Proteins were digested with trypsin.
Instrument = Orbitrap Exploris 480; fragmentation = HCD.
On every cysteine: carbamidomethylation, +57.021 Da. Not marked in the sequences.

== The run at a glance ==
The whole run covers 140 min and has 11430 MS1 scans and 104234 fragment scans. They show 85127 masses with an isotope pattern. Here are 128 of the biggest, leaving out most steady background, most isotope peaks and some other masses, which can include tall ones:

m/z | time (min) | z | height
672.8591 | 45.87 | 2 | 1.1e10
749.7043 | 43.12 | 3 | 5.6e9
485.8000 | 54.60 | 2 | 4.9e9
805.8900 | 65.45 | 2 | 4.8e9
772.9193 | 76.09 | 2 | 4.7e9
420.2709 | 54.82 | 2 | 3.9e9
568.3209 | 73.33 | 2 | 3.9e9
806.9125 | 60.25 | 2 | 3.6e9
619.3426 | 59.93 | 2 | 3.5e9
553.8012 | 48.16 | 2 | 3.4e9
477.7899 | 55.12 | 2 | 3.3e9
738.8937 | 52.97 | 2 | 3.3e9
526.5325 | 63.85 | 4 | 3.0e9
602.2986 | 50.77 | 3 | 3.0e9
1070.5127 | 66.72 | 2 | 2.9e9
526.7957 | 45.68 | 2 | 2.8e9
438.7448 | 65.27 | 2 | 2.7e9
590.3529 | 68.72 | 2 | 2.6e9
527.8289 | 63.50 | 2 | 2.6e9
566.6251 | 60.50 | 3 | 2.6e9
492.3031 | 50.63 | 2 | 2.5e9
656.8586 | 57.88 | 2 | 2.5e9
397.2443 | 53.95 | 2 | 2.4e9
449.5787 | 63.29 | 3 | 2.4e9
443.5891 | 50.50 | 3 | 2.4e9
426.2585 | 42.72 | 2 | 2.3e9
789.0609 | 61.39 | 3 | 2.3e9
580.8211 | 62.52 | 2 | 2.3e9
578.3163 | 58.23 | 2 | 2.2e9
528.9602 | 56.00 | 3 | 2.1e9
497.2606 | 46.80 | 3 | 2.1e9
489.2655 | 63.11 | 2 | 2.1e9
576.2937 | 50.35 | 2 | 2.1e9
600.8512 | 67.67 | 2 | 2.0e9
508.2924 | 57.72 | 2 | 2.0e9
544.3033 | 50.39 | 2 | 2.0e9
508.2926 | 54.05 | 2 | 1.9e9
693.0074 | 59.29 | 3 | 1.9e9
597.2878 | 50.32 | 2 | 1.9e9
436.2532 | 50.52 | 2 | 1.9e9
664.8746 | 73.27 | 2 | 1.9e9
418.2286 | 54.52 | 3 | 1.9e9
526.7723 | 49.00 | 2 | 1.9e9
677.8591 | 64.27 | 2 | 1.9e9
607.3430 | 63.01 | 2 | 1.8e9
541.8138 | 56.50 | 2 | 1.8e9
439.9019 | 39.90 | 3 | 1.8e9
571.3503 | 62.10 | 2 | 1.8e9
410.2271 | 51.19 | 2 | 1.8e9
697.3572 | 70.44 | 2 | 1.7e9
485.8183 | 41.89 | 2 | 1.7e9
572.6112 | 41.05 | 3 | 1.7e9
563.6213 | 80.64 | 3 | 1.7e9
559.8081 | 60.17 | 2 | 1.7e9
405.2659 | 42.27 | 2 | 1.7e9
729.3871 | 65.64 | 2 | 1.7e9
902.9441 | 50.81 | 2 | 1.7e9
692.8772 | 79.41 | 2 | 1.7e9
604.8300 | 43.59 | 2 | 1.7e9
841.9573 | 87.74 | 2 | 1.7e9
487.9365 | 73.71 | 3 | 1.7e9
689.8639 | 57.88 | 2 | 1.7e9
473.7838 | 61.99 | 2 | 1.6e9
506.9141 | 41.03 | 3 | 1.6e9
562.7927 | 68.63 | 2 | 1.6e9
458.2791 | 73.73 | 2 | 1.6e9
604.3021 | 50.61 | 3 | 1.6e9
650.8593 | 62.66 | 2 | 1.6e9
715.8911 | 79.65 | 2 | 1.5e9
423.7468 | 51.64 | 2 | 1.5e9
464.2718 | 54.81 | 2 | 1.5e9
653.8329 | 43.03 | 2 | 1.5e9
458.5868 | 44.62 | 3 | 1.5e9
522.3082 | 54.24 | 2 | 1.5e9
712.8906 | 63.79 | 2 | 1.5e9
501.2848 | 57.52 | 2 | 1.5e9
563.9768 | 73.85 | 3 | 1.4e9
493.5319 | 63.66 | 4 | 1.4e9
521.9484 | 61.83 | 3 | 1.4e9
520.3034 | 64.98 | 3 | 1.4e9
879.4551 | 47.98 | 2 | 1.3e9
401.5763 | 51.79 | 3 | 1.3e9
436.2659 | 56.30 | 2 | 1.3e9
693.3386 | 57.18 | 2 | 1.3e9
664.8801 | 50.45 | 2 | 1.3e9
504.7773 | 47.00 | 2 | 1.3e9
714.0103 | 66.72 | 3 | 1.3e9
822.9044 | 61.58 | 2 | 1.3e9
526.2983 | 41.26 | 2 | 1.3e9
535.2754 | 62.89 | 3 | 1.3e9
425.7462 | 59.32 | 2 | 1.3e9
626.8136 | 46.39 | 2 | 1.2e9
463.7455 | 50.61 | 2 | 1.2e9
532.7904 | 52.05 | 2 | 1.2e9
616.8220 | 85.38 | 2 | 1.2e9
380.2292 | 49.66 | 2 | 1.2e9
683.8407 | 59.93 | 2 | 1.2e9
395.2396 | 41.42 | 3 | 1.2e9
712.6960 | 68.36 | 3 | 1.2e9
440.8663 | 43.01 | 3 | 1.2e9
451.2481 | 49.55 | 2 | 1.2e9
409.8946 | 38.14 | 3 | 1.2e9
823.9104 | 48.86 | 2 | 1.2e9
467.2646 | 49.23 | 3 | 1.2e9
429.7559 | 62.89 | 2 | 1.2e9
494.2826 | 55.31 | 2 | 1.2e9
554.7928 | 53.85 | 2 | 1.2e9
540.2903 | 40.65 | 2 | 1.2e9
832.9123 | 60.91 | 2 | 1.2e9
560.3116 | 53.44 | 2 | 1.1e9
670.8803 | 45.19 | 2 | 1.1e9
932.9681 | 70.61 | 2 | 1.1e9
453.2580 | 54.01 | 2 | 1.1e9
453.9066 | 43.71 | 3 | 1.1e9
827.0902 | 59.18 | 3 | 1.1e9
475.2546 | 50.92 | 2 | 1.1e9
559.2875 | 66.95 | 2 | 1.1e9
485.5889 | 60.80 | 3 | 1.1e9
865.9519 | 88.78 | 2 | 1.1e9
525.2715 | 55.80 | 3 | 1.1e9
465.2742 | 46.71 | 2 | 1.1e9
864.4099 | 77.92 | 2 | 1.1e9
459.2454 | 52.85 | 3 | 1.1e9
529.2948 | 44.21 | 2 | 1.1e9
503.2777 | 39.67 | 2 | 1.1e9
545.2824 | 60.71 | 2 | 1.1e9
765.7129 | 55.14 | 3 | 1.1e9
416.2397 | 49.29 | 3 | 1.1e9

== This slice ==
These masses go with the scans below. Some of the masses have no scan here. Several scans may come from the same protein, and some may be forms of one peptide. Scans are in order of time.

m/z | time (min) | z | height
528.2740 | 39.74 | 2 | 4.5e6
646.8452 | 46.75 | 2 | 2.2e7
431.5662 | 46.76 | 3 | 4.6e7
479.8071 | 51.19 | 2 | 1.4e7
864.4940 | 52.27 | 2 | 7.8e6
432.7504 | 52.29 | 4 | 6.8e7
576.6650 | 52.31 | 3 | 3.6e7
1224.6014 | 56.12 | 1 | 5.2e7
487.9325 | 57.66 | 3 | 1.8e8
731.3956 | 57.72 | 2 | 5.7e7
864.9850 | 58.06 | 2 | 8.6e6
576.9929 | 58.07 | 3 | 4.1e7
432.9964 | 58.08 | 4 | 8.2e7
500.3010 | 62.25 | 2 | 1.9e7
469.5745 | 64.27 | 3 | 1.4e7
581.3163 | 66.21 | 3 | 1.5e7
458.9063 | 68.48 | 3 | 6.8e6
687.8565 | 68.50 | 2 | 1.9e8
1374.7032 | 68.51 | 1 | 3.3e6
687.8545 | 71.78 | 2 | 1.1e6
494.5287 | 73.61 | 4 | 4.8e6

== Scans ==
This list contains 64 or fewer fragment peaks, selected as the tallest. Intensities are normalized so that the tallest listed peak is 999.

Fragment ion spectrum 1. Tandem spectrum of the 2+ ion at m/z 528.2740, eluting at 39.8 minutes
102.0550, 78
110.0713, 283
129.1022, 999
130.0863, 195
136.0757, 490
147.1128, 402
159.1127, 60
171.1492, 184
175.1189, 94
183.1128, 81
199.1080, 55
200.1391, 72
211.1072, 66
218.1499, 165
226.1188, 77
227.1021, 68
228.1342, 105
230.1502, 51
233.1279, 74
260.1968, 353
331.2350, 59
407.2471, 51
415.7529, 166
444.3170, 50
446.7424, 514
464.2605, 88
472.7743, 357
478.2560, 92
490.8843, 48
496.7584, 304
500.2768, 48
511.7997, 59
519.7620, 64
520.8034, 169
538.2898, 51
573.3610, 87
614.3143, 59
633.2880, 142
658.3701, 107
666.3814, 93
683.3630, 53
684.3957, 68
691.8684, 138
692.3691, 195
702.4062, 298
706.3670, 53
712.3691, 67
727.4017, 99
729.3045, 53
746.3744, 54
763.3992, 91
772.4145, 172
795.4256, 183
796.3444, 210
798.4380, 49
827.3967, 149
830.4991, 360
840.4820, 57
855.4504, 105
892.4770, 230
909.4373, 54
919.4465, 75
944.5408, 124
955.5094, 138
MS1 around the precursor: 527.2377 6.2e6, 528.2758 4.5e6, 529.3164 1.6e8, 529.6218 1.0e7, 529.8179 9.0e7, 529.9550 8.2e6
Peak identities:
E immonium	102.0550
y1-H2O	129.1022
y1-NH3	130.0863
Y immonium	136.0757
y1	147.1128
a2	233.1279
y2	260.1968
y7^2	446.7424
precursor-NH3^2	519.7620
y4	538.2898
internal-PEKYD	633.2880
y5	666.3814
internal-PEKYDL	746.3744
y6	795.4256
b6	796.3444
y7	892.4770
b7	909.4373
Assignment: YPEKYDLK, probability 0.99
From: ATPase (DWX27_05525, A0A3E4L0T1, Bacteroides intestinalis)

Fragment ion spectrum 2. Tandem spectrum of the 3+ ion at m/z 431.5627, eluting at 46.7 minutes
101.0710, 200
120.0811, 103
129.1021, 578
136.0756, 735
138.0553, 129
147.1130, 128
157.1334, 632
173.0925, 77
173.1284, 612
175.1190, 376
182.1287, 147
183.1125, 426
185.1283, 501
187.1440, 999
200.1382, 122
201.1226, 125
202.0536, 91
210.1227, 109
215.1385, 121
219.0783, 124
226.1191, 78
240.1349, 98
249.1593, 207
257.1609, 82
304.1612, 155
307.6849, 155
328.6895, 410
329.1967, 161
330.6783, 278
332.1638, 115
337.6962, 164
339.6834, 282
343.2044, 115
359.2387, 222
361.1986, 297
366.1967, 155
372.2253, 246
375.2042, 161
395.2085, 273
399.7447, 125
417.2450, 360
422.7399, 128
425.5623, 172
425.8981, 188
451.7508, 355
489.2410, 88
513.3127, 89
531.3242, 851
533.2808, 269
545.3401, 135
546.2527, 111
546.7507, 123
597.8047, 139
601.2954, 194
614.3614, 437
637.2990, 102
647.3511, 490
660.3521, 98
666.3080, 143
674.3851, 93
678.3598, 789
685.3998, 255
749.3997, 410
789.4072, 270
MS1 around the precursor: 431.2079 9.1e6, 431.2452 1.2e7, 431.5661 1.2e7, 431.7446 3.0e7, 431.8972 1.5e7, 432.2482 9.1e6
Peak identities:
a1	101.0710
Y immonium	136.0756
y1	175.1190
a2	200.1382
b2-H2O	210.1227
y2	304.1612
y5-H2O^2	328.6895
y5^2	337.6962
y6^2	395.2085
y3	417.2450
precursor-H2O^3	425.5623
precursor-H2O^3 isotope	425.8981
y7^2	451.7508
y8^2	533.2808
y4	545.3401
b5-H2O	601.2954
y5	674.3851
y6	789.4072
Assignment: QVYLDEKIER, probability 0.90
From: ATPase (DWX27_05525, A0A3E4L0T1, Bacteroides intestinalis)

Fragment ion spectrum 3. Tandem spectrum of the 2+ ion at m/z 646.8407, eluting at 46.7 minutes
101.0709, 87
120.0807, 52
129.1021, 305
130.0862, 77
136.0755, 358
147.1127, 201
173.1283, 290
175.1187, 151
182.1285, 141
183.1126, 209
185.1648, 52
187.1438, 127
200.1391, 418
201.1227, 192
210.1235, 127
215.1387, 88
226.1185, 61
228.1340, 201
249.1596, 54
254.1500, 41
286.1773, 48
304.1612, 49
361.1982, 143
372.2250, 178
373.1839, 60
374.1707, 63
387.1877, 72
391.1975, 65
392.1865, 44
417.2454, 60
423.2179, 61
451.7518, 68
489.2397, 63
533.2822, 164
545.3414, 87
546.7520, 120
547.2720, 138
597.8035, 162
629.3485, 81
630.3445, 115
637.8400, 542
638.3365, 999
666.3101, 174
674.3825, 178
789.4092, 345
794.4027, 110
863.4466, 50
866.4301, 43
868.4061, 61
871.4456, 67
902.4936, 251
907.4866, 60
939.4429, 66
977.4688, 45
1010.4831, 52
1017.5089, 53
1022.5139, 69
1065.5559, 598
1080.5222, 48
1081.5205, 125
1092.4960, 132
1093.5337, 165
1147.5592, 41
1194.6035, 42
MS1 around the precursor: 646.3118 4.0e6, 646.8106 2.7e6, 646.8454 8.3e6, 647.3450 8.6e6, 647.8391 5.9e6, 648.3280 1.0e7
Same neutral mass as scan 2, at another charge and at about the same time. Shared peaks include that scan's y1, y2, y3, y4, y5, y6, y7^2 and y8^2.
Peak identities:
a1	101.0709
Y immonium	136.0755
y1	175.1187
a2	200.1391
b2-H2O	210.1235
b2	228.1340
y2	304.1612
b3-H2O	373.1839
b3-NH3	374.1707
b3	391.1975
y3	417.2454
y7^2	451.7518
y8^2	533.2822
y4	545.3414
precursor-H2O^2	637.8400
precursor-NH3^2	638.3365
y5	674.3825
y6	789.4092
y7	902.4936
y8	1065.5559
Assignment: QVYLDEKIER, probability 0.90
From: ATPase (DWX27_05525, A0A3E4L0T1, Bacteroides intestinalis)

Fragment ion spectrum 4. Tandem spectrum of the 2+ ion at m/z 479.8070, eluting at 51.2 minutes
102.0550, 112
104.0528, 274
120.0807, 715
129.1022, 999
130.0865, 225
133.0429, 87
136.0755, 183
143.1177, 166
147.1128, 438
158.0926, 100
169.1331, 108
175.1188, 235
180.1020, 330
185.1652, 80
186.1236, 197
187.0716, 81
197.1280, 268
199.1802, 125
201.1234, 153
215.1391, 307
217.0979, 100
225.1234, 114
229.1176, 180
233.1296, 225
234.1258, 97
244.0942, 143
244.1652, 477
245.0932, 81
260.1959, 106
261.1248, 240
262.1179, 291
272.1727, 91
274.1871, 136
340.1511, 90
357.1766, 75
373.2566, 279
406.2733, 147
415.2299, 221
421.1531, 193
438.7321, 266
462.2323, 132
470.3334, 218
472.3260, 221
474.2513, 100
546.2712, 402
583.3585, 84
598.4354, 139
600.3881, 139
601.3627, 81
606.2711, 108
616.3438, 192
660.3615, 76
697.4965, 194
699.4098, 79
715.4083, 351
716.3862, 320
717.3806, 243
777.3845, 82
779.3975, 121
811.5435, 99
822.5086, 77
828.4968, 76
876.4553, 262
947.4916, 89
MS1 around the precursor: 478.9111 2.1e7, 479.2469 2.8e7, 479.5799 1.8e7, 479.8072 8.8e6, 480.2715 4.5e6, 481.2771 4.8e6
Peak identities:
F immonium	120.0807
y1-H2O	129.1022
y1-NH3	130.0865
y1	147.1128
a2	234.1258
b2-NH3	245.0932
y2	260.1959
b2	262.1179
y7^2	406.2733
y4	470.3334
y5	598.4354
y6	697.4965
b6	699.4098
y7	811.5435
Assignment: FNVKPILK, probability 0.99
From: ATPase (DWX27_05525, A0A3E4L0T1, Bacteroides intestinalis)
Probable co-eluting peptide: ELDQVVVR/2 at m/z 479.27, with y1 175.1188, y2 274.1871, y3 373.2566, y4 472.3260, y6 715.4083, y7 828.4968

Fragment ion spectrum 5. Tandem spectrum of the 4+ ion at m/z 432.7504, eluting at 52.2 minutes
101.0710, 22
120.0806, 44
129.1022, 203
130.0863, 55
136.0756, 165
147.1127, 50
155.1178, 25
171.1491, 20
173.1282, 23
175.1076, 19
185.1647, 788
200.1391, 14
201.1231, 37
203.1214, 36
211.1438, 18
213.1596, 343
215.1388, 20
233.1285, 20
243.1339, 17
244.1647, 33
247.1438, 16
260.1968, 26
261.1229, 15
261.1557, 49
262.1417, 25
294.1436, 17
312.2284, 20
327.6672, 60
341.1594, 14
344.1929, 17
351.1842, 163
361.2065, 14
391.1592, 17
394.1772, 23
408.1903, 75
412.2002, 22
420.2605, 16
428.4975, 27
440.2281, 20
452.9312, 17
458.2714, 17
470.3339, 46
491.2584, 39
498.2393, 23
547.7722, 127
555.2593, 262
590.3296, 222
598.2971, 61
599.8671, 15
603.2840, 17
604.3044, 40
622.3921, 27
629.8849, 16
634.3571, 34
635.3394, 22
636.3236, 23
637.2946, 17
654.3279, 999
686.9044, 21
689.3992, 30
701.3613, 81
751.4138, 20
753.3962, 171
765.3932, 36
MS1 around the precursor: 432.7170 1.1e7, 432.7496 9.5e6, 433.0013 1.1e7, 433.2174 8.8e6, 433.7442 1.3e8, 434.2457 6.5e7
Against scan 4, this peptide measures about 769.37 Da heavier. The peaks in common include scan 4's y1, y2 and y4.
Peak identities:
a1	101.0710
F immonium	120.0806
y1-H2O	129.1022
y1-NH3	130.0863
y1	147.1127
y2	260.1968
y11^3	420.2605
precursor-NH3^4	428.4975
y12^3	458.2714
y4	470.3339
y11^2	629.8849
y12^2	686.9044
Assignment: QNINGDKFNVKPILK, probability 0.90
From: ATPase (DWX27_05525, A0A3E4L0T1, Bacteroides intestinalis)
Probable co-eluting peptide: LVVFM[+15.9949]NK/2 at m/z 433.74, with b2 213.1596, y2 261.1557, b3 312.2284, y3 408.1903, y4 555.2593, y5 654.3279, y6 753.3962

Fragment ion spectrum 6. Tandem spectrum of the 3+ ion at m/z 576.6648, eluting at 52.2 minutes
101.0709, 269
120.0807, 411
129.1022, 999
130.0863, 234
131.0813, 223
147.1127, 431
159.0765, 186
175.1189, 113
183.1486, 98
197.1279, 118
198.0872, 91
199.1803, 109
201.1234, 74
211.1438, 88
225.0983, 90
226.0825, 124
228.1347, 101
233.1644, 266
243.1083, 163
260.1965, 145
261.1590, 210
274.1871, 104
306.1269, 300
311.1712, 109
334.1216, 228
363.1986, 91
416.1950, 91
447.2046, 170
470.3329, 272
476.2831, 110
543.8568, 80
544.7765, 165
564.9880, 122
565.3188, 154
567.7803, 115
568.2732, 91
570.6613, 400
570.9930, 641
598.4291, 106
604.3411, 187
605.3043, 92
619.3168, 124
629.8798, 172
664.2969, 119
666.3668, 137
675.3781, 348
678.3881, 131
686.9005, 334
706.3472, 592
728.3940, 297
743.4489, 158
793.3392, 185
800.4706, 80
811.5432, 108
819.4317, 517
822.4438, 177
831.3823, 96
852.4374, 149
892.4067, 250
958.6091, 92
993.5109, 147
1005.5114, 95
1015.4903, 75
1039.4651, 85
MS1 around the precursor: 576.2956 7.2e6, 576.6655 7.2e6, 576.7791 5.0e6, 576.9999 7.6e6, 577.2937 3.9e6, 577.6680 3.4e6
Same neutral mass as scan 5, at another charge and at about the same time. Shared peaks include scan 5's y1, y2, y4, y11^2 and y12^2.
Peak identities:
a1	101.0709
F immonium	120.0807
y1-H2O	129.1022
y1-NH3	130.0863
y1	147.1127
b2-H2O	225.0983
b2-NH3	226.0825
b2	243.1083
y2	260.1965
y4	470.3329
y9^2	543.8568
precursor-H2O^3	570.6613
precursor-NH3^3	570.9930
y5	598.4291
y11^2	629.8798
y12-NH3^2	678.3881
y12^2	686.9005
y13^2	743.4489
y14^2	800.4706
y7	811.5432
y8	958.6091
Assignment: QNINGDKFNVKPILK, probability 0.99
From: ATPase (DWX27_05525, A0A3E4L0T1, Bacteroides intestinalis)
Probable co-eluting peptide: SAGNFAQLTSR/2 at m/z 576.29, with b2 159.0765, y1 175.1189, y3 363.1986, y4 476.2831, y5 604.3411, y6 675.3781, y7 822.4438, y9 993.5109

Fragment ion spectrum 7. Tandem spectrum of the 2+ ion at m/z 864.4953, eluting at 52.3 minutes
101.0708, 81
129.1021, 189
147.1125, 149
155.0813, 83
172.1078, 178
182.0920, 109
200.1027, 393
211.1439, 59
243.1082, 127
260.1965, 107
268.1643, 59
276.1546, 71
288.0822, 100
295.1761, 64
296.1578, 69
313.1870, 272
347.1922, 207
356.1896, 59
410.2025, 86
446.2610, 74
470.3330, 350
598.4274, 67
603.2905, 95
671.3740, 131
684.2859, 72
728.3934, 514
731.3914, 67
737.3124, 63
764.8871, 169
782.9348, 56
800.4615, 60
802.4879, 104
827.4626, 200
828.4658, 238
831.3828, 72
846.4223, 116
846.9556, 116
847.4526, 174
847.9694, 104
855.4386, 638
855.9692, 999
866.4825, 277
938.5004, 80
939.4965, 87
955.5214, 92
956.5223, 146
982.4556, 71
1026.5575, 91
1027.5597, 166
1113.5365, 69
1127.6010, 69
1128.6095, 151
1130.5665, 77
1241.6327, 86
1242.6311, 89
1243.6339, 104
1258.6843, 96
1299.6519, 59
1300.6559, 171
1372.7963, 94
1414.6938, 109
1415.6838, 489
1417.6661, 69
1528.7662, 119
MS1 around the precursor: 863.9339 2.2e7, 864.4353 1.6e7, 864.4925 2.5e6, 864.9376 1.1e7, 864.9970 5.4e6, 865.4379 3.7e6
Same neutral mass as scan 6, in a different charge state and at about the same time. The peaks in common include scan 6's b2, y1, y2, y4, y5 and y14^2.
Peak identities:
a1	101.0708
y1-H2O	129.1021
y1	147.1125
b2	243.1082
y2	260.1965
b3	356.1896
y4	470.3330
y5	598.4274
y14^2	800.4615
b10-NH3	1113.5365
b10	1130.5665
b11-NH3	1241.6327
y12	1372.7963
Assignment: QNINGDKFNVKPILK, probability 0.99
From: ATPase (DWX27_05525, A0A3E4L0T1, Bacteroides intestinalis)
Probable co-eluting peptide: QAIDGDTAQVGPQVAEK/2 at m/z 863.93, with b2 200.1027, y2 276.1546, b3 313.1870, y3 347.1922, y4 446.2610, y6 671.3740, y7 728.3934, y8 827.4626, y9 955.5214, y10 1026.5575, y11 1127.6010, y12 1242.6311, y13 1299.6519

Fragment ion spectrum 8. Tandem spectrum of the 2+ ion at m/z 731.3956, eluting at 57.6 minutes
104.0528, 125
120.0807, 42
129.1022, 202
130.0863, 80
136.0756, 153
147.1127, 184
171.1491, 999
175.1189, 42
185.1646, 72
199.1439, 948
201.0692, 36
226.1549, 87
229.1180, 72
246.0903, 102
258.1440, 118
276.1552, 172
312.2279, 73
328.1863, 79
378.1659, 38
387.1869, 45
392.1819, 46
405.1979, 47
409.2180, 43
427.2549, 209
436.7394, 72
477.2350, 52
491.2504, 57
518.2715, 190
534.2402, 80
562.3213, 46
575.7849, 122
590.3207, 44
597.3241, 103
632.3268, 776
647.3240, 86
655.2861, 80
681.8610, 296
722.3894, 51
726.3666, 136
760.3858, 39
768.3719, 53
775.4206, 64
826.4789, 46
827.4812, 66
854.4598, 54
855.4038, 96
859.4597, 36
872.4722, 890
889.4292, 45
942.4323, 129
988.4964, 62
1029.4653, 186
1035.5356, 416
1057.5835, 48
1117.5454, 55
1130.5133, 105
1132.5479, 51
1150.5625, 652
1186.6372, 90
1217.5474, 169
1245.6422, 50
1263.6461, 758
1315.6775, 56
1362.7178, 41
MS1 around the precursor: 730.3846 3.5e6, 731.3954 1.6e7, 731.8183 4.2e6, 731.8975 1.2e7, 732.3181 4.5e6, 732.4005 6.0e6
Peak identities:
y1-H2O	129.1022
y1-NH3	130.0863
Y immonium	136.0756
y1	147.1127
a2	171.1491
b2	199.1439
internal-PK	226.1549
internal-ID	229.1180
y2-H2O	258.1440
y2	276.1552
b3	312.2279
internal-VID	328.1863
y3-H2O	387.1869
internal-IDY	392.1819
y3	405.1979
b4	427.2549
y7^2	436.7394
internal-VIDY	491.2504
y8^2	518.2715
y4	534.2402
a5	562.3213
y9^2	575.7849
b5	590.3207
internal-PKLEE	597.3241
y10^2	632.3268
y5	647.3240
y11^2	681.8610
precursor-H2O^2	722.3894
internal-PKLEEE	726.3666
y6	775.4206
y7-H2O	854.4598
y7	872.4722
y8	1035.5356
b9	1057.5835
y9-H2O	1132.5479
y9	1150.5625
b10	1186.6372
y10-H2O	1245.6422
y10	1263.6461
b11	1315.6775
y11	1362.7178
Assignment: VVIDYPKLEEEK, probability 0.50 / VVIDYPKIEEEK, probability 0.50
The sequence fits with Ile and with Leu.
From: ATPase (DWX27_05525, A0A3E4L0T1, Bacteroides intestinalis)
Probable co-eluting peptide: MNSTSSSIMDYAR/2 at m/z 731.82, with y1 175.1189, b2 246.0903, y3 409.2180, y5 655.2861, y6 768.3719, y7 855.4038, y8 942.4323, y9 1029.4653, y10 1130.5133, y11 1217.5474

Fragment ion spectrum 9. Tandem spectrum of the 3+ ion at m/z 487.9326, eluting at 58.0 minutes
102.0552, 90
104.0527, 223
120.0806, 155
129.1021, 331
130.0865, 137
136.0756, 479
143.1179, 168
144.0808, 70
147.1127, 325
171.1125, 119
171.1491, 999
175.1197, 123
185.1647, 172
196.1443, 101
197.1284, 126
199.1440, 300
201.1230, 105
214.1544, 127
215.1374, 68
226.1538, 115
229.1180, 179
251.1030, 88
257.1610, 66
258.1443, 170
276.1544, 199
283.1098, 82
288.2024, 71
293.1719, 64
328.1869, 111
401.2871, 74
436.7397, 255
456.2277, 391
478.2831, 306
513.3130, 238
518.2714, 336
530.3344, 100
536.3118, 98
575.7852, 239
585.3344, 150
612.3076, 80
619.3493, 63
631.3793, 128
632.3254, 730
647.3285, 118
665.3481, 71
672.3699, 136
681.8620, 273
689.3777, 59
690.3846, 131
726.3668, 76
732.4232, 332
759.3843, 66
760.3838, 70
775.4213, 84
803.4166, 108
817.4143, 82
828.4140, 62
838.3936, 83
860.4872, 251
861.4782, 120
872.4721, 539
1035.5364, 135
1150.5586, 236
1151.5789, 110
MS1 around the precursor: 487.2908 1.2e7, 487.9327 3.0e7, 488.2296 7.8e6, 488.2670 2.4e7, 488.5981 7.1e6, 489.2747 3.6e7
Peak identities:
E immonium	102.0552
y1-H2O	129.1021
y1-NH3	130.0865
Y immonium	136.0756
y1	147.1127
a2	171.1491
b2	199.1440
internal-ID-CO	201.1230
internal-PK	226.1538
internal-ID	229.1180
y2-H2O	258.1443
y2	276.1544
internal-VID	328.1869
y7^2	436.7397
y8^2	518.2714
y9^2	575.7852
y10^2	632.3254
y5	647.3285
y11^2	681.8620
internal-PKLEEE	726.3668
y6	775.4213
y7	872.4721
y8	1035.5364
y9	1150.5586
Assignment: VVIDYPKLEEEK, probability 0.50 / VVIDYPKIEEEK, probability 0.50
The sequence fits with Ile and with Leu.
From: ATPase (DWX27_05525, A0A3E4L0T1, Bacteroides intestinalis)

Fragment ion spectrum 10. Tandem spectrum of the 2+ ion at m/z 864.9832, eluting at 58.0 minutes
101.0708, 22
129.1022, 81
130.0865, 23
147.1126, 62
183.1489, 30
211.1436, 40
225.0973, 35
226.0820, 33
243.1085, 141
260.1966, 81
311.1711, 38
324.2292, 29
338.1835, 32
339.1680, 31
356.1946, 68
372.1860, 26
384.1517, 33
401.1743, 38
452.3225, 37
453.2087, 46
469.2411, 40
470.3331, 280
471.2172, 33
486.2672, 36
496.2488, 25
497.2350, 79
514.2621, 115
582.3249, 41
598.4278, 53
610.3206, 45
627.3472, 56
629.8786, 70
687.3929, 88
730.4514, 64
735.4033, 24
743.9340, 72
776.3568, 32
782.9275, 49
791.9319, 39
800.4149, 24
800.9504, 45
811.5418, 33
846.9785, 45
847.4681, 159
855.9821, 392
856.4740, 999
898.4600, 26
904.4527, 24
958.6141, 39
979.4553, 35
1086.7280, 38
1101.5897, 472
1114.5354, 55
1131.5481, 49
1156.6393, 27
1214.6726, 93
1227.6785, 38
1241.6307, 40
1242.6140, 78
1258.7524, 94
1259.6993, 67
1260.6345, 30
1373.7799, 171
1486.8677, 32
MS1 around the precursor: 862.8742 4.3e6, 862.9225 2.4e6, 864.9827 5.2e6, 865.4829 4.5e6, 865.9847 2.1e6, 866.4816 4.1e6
Compared with scan 7, the neutral mass is about 0.98 Da heavier. Recurring here: scan 7's b2, b3, y1, y2, y4 and y5. Moved by the same mass, divided by the ion's charge: that scan's b10 to 1131.5481, y12 to 1373.7799, y14^2 to 800.9504.
Peak identities:
a1	101.0708
y1-H2O	129.1022
y1-NH3	130.0865
y1	147.1126
internal-PI-CO	183.1489
internal-PI	211.1436
b2-H2O	225.0973
b2-NH3	226.0820
b2	243.1085
y2	260.1966
internal-PIL	324.2292
b3-H2O	338.1835
b3-NH3	339.1680
b3	356.1946
y4-H2O	452.3225
b4-H2O	453.2087
y4	470.3331
b4	471.2172
y5	598.4278
y11^2	629.8786
y12^2	687.3929
y13^2	743.9340
b14-H2O^2	782.9275
b14^2	791.9319
y14^2	800.9504
y7	811.5418
precursor-H2O^2	855.9821
precursor-NH3^2	856.4740
y8	958.6141
b10	1131.5481
b11-H2O	1241.6307
b11-NH3	1242.6140
y11	1258.7524
y12	1373.7799
y13	1486.8677
Assignment: QNIN[+0.9840]GDKFNVKPILK, probability 0.99
From: ATPase (DWX27_05525, A0A3E4L0T1, Bacteroides intestinalis)

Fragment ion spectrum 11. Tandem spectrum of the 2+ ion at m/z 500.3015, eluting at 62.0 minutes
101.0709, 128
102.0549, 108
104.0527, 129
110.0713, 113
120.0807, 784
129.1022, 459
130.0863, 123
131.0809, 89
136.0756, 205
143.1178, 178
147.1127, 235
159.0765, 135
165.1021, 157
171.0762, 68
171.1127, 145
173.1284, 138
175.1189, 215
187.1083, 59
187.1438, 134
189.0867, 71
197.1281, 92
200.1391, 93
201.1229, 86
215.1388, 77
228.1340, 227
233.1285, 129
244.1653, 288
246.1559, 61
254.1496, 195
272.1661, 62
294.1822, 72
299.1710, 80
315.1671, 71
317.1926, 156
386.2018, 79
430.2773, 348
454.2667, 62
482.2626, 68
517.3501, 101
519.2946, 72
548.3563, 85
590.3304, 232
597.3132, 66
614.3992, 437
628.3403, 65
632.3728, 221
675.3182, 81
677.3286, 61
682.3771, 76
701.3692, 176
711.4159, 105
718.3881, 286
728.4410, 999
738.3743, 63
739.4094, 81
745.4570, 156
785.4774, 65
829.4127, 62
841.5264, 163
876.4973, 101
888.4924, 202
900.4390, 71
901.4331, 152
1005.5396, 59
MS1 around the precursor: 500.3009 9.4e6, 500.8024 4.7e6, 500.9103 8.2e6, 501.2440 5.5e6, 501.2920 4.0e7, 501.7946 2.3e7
Peak identities:
a2	131.0809
b2	159.0765
y1	175.1189
a3	244.1653
y2	246.1559
b3-H2O	254.1496
internal-NLA	299.1710
internal-SIN	315.1671
y3	317.1926
b4	386.2018
y4	430.2773
b5-NH3	482.2626
y6	614.3992
y7-NH3	711.4159
y7	728.4410
y8	841.5264
Assignment: ASINLALAAR, probability 0.99
From: ATPase (DWX27_05525, A0A3E4L0T1, Bacteroides intestinalis)
Probable co-eluting peptide: LGIQAFQPK/2 at m/z 501.29, with y1 147.1127, b2 171.1127, y4 519.2946, y5 590.3304, y6 718.3881, y8 888.4924

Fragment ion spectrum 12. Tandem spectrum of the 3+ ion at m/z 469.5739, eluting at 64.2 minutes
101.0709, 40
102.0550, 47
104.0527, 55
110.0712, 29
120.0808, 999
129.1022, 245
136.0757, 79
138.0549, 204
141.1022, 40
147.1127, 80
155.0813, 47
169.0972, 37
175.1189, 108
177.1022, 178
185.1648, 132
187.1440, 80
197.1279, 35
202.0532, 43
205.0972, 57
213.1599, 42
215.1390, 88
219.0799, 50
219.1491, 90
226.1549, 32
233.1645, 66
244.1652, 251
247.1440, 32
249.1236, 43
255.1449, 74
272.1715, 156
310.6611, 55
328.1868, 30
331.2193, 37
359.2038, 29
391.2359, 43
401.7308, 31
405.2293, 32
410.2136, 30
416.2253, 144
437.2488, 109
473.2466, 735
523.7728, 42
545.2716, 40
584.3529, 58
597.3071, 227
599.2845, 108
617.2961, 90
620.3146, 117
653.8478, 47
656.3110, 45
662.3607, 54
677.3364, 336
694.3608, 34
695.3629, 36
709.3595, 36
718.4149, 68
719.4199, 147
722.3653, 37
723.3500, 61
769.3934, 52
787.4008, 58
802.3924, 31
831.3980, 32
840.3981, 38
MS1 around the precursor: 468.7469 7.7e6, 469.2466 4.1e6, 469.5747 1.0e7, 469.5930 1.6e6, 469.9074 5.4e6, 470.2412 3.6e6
Peak identities:
a1	102.0550
M immonium	104.0527
F immonium	120.0808
y1	175.1189
internal-GF-CO	177.1022
internal-GF	205.0972
a2	215.1390
y2-NH3	255.1449
y2	272.1715
y6^2	310.6611
y3	359.2038
y4	416.2253
y5	473.2466
b5-H2O	599.2845
b5	617.2961
y6	620.3146
y7	677.3364
b7-H2O	769.3934
b7	787.4008
Assignment: ELKDMIGFGGSPR, probability 0.99
From: ATPase (DWX27_05525, A0A3E4L0T1, Bacteroides intestinalis)

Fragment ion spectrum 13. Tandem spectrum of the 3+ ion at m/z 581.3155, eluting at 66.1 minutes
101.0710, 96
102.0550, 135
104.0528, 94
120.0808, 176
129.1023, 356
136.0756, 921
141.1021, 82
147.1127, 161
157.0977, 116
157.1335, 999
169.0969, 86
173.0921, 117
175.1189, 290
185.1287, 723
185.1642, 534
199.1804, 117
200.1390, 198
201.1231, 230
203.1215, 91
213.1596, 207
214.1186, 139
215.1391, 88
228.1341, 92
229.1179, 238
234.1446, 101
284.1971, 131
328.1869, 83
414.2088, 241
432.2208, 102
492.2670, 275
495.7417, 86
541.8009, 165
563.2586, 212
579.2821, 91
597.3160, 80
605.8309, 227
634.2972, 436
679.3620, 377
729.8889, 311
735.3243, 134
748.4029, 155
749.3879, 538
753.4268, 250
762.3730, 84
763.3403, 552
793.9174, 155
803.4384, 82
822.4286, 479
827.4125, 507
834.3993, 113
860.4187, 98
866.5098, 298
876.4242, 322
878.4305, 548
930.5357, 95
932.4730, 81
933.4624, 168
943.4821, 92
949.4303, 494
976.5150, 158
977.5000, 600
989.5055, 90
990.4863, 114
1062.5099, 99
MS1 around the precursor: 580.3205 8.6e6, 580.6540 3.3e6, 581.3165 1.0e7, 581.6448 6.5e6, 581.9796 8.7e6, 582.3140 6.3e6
Peak identities:
Q immonium	101.0710
E immonium	102.0550
M immonium	104.0528
a2	141.1021
b2	169.0969
y1	175.1189
y3-H2O	414.2088
y3	432.2208
y4	563.2586
y5	634.2972
b8	753.4268
y6	763.3403
b9	866.5098
y7	876.4242
y8	989.5055
Assignment: APAKVQSALLEAMQER, probability 0.99
From: ATPase (DWX27_05525, A0A3E4L0T1, Bacteroides intestinalis)

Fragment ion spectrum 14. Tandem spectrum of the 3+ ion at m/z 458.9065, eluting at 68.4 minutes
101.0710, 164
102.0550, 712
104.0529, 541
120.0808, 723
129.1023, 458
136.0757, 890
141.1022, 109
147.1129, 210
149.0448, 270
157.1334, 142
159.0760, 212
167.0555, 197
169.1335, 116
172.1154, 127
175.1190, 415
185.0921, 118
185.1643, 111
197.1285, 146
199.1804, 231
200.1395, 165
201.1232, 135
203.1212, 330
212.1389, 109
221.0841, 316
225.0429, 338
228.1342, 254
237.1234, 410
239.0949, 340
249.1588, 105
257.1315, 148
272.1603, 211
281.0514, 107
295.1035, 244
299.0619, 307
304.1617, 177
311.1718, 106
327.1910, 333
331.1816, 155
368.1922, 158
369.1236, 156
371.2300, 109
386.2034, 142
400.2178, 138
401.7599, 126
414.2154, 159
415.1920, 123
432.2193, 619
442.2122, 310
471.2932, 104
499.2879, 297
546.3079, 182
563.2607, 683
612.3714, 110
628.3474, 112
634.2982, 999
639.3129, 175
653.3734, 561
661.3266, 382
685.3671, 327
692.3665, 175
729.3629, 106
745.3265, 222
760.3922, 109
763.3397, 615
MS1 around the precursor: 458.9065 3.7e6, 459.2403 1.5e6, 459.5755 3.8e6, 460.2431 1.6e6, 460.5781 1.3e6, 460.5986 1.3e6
Against scan 13, the neutral mass is about 367.23 Da lighter. Shared peaks include scan 13's y1, y3, y4, y5 and y6. Shifted by that mass: that scan's b8 to 386.2034 (b4 here), b9 to 499.2879 (b5 here).
Peak identities:
Q immonium	101.0710
E immonium	102.0550
M immonium	104.0529
y1	175.1190
a2	200.1395
b2	228.1342
internal-SAL	272.1603
y2	304.1617
b4-H2O	368.1922
b4	386.2034
internal-QSAL	400.2178
y3-NH3	415.1920
y3	432.2193
a5	471.2932
b5	499.2879
y4	563.2607
b6	612.3714
y5	634.2982
y6-H2O	745.3265
y6	763.3397
Assignment: VQSALLEAMQER, probability 0.99
From: ATPase (DWX27_05525, A0A3E4L0T1, Bacteroides intestinalis)

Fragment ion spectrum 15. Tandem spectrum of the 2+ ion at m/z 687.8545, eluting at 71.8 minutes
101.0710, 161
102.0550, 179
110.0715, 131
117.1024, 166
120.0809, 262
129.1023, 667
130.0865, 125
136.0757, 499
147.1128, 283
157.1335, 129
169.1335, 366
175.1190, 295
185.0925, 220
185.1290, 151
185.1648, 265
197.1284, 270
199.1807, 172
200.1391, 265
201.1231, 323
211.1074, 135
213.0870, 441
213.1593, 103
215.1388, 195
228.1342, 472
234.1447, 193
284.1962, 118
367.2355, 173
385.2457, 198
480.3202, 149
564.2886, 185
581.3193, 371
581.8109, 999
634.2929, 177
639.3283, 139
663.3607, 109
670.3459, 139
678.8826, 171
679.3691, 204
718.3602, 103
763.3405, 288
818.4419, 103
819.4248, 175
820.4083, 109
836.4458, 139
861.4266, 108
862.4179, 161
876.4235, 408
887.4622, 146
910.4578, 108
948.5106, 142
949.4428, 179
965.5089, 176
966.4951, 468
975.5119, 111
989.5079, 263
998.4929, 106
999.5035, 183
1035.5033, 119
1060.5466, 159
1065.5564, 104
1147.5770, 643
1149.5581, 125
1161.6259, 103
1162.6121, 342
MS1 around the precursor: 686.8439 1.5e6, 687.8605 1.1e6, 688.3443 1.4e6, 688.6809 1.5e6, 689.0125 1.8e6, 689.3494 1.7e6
Same neutral mass as scan 14, at another charge, but 3 min later. Recurring here: scan 14's b2, y1, y5 and y6.
Peak identities:
Q immonium	101.0710
E immonium	102.0550
y1	175.1190
a2	200.1391
b2-NH3	211.1074
b2	228.1342
internal-SALL	385.2457
y5	634.2929
y6	763.3405
y7	876.4235
y8	989.5079
y9	1060.5466
y10	1147.5770
Assignment: VQSALLEAMQER, probability 0.99
From: ATPase (DWX27_05525, A0A3E4L0T1, Bacteroides intestinalis)

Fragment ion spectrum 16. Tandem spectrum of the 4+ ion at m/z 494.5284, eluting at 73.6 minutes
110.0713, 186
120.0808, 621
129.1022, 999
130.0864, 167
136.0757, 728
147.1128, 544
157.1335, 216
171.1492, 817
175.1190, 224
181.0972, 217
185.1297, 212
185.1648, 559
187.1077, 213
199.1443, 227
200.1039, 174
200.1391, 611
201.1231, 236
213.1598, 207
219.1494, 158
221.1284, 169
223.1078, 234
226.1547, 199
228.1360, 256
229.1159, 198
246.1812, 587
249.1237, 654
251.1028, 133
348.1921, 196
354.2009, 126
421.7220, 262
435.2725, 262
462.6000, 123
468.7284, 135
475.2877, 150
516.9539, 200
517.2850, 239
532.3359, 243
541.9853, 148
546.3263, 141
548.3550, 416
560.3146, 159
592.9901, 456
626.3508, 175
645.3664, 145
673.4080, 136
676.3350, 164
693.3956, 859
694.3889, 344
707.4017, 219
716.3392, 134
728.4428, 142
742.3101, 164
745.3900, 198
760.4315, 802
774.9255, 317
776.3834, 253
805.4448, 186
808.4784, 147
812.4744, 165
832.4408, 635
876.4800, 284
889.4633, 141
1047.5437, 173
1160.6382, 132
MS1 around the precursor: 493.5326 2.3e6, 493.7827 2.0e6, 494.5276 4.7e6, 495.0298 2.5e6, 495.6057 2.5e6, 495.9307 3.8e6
Peak identities:
Y immonium	136.0757
a2	171.1492
y1	175.1190
b2	199.1443
y11^3	462.6000
y12^3	516.9539
y12^3 isotope	517.2850
y14^3	592.9901
y11^2	693.3956
y12^2	774.9255
y13^2	832.4408
y8	1047.5437
y9	1160.6382
Assignment: VVIDYPKIEEEKMIIR, probability 0.99
From: ATPase (DWX27_05525, A0A3E4L0T1, Bacteroides intestinalis)

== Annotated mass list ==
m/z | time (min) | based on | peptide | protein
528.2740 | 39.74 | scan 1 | YPEKYDLK | ATPase (A0A3E4L0T1)
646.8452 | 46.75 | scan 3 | QVYLDEKIER | ATPase (A0A3E4L0T1)
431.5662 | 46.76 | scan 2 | QVYLDEKIER | ATPase (A0A3E4L0T1)
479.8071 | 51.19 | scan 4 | FNVKPILK | ATPase (A0A3E4L0T1)
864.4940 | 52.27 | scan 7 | QNINGDKFNVKPILK | ATPase (A0A3E4L0T1)
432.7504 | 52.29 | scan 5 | QNINGDKFNVKPILK | ATPase (A0A3E4L0T1)
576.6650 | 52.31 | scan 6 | QNINGDKFNVKPILK | ATPase (A0A3E4L0T1)
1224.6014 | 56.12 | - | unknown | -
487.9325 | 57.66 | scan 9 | VVIDYPKLEEEK (I or L uncertain) | ATPase (A0A3E4L0T1)
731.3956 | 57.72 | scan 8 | VVIDYPKLEEEK (I or L uncertain) | ATPase (A0A3E4L0T1)
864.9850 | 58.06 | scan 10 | QNIN[+0.9840]GDKFNVKPILK | ATPase (A0A3E4L0T1)
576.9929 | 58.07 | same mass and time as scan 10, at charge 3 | QNIN[+0.9840]GDKFNVKPILK | ATPase (A0A3E4L0T1)
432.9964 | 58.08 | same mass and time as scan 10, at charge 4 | QNIN[+0.9840]GDKFNVKPILK | ATPase (A0A3E4L0T1)
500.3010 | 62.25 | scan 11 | ASINLALAAR | ATPase (A0A3E4L0T1)
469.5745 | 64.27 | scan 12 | ELKDMIGFGGSPR | ATPase (A0A3E4L0T1)
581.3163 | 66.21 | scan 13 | APAKVQSALLEAMQER | ATPase (A0A3E4L0T1)
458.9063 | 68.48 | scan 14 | VQSALLEAMQER | ATPase (A0A3E4L0T1)
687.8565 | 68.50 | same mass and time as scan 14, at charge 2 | VQSALLEAMQER | ATPase (A0A3E4L0T1)
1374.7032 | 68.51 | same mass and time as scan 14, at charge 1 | VQSALLEAMQER | ATPase (A0A3E4L0T1)
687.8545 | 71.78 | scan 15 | VQSALLEAMQER | ATPase (A0A3E4L0T1)
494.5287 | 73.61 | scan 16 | VVIDYPKIEEEKMIIR | ATPase (A0A3E4L0T1)

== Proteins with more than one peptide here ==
- Scans 1, 2, 3, 4, 5, 6, 7, 8, 9, 10, 11, 12, 13, 14, 15 and 16: 10 peptides of ATPase (DWX27_05525, A0A3E4L0T1, Bacteroides intestinalis). These scans cover residues 124-139, 183-213, 226-235 and 246-276 of its 331 residues.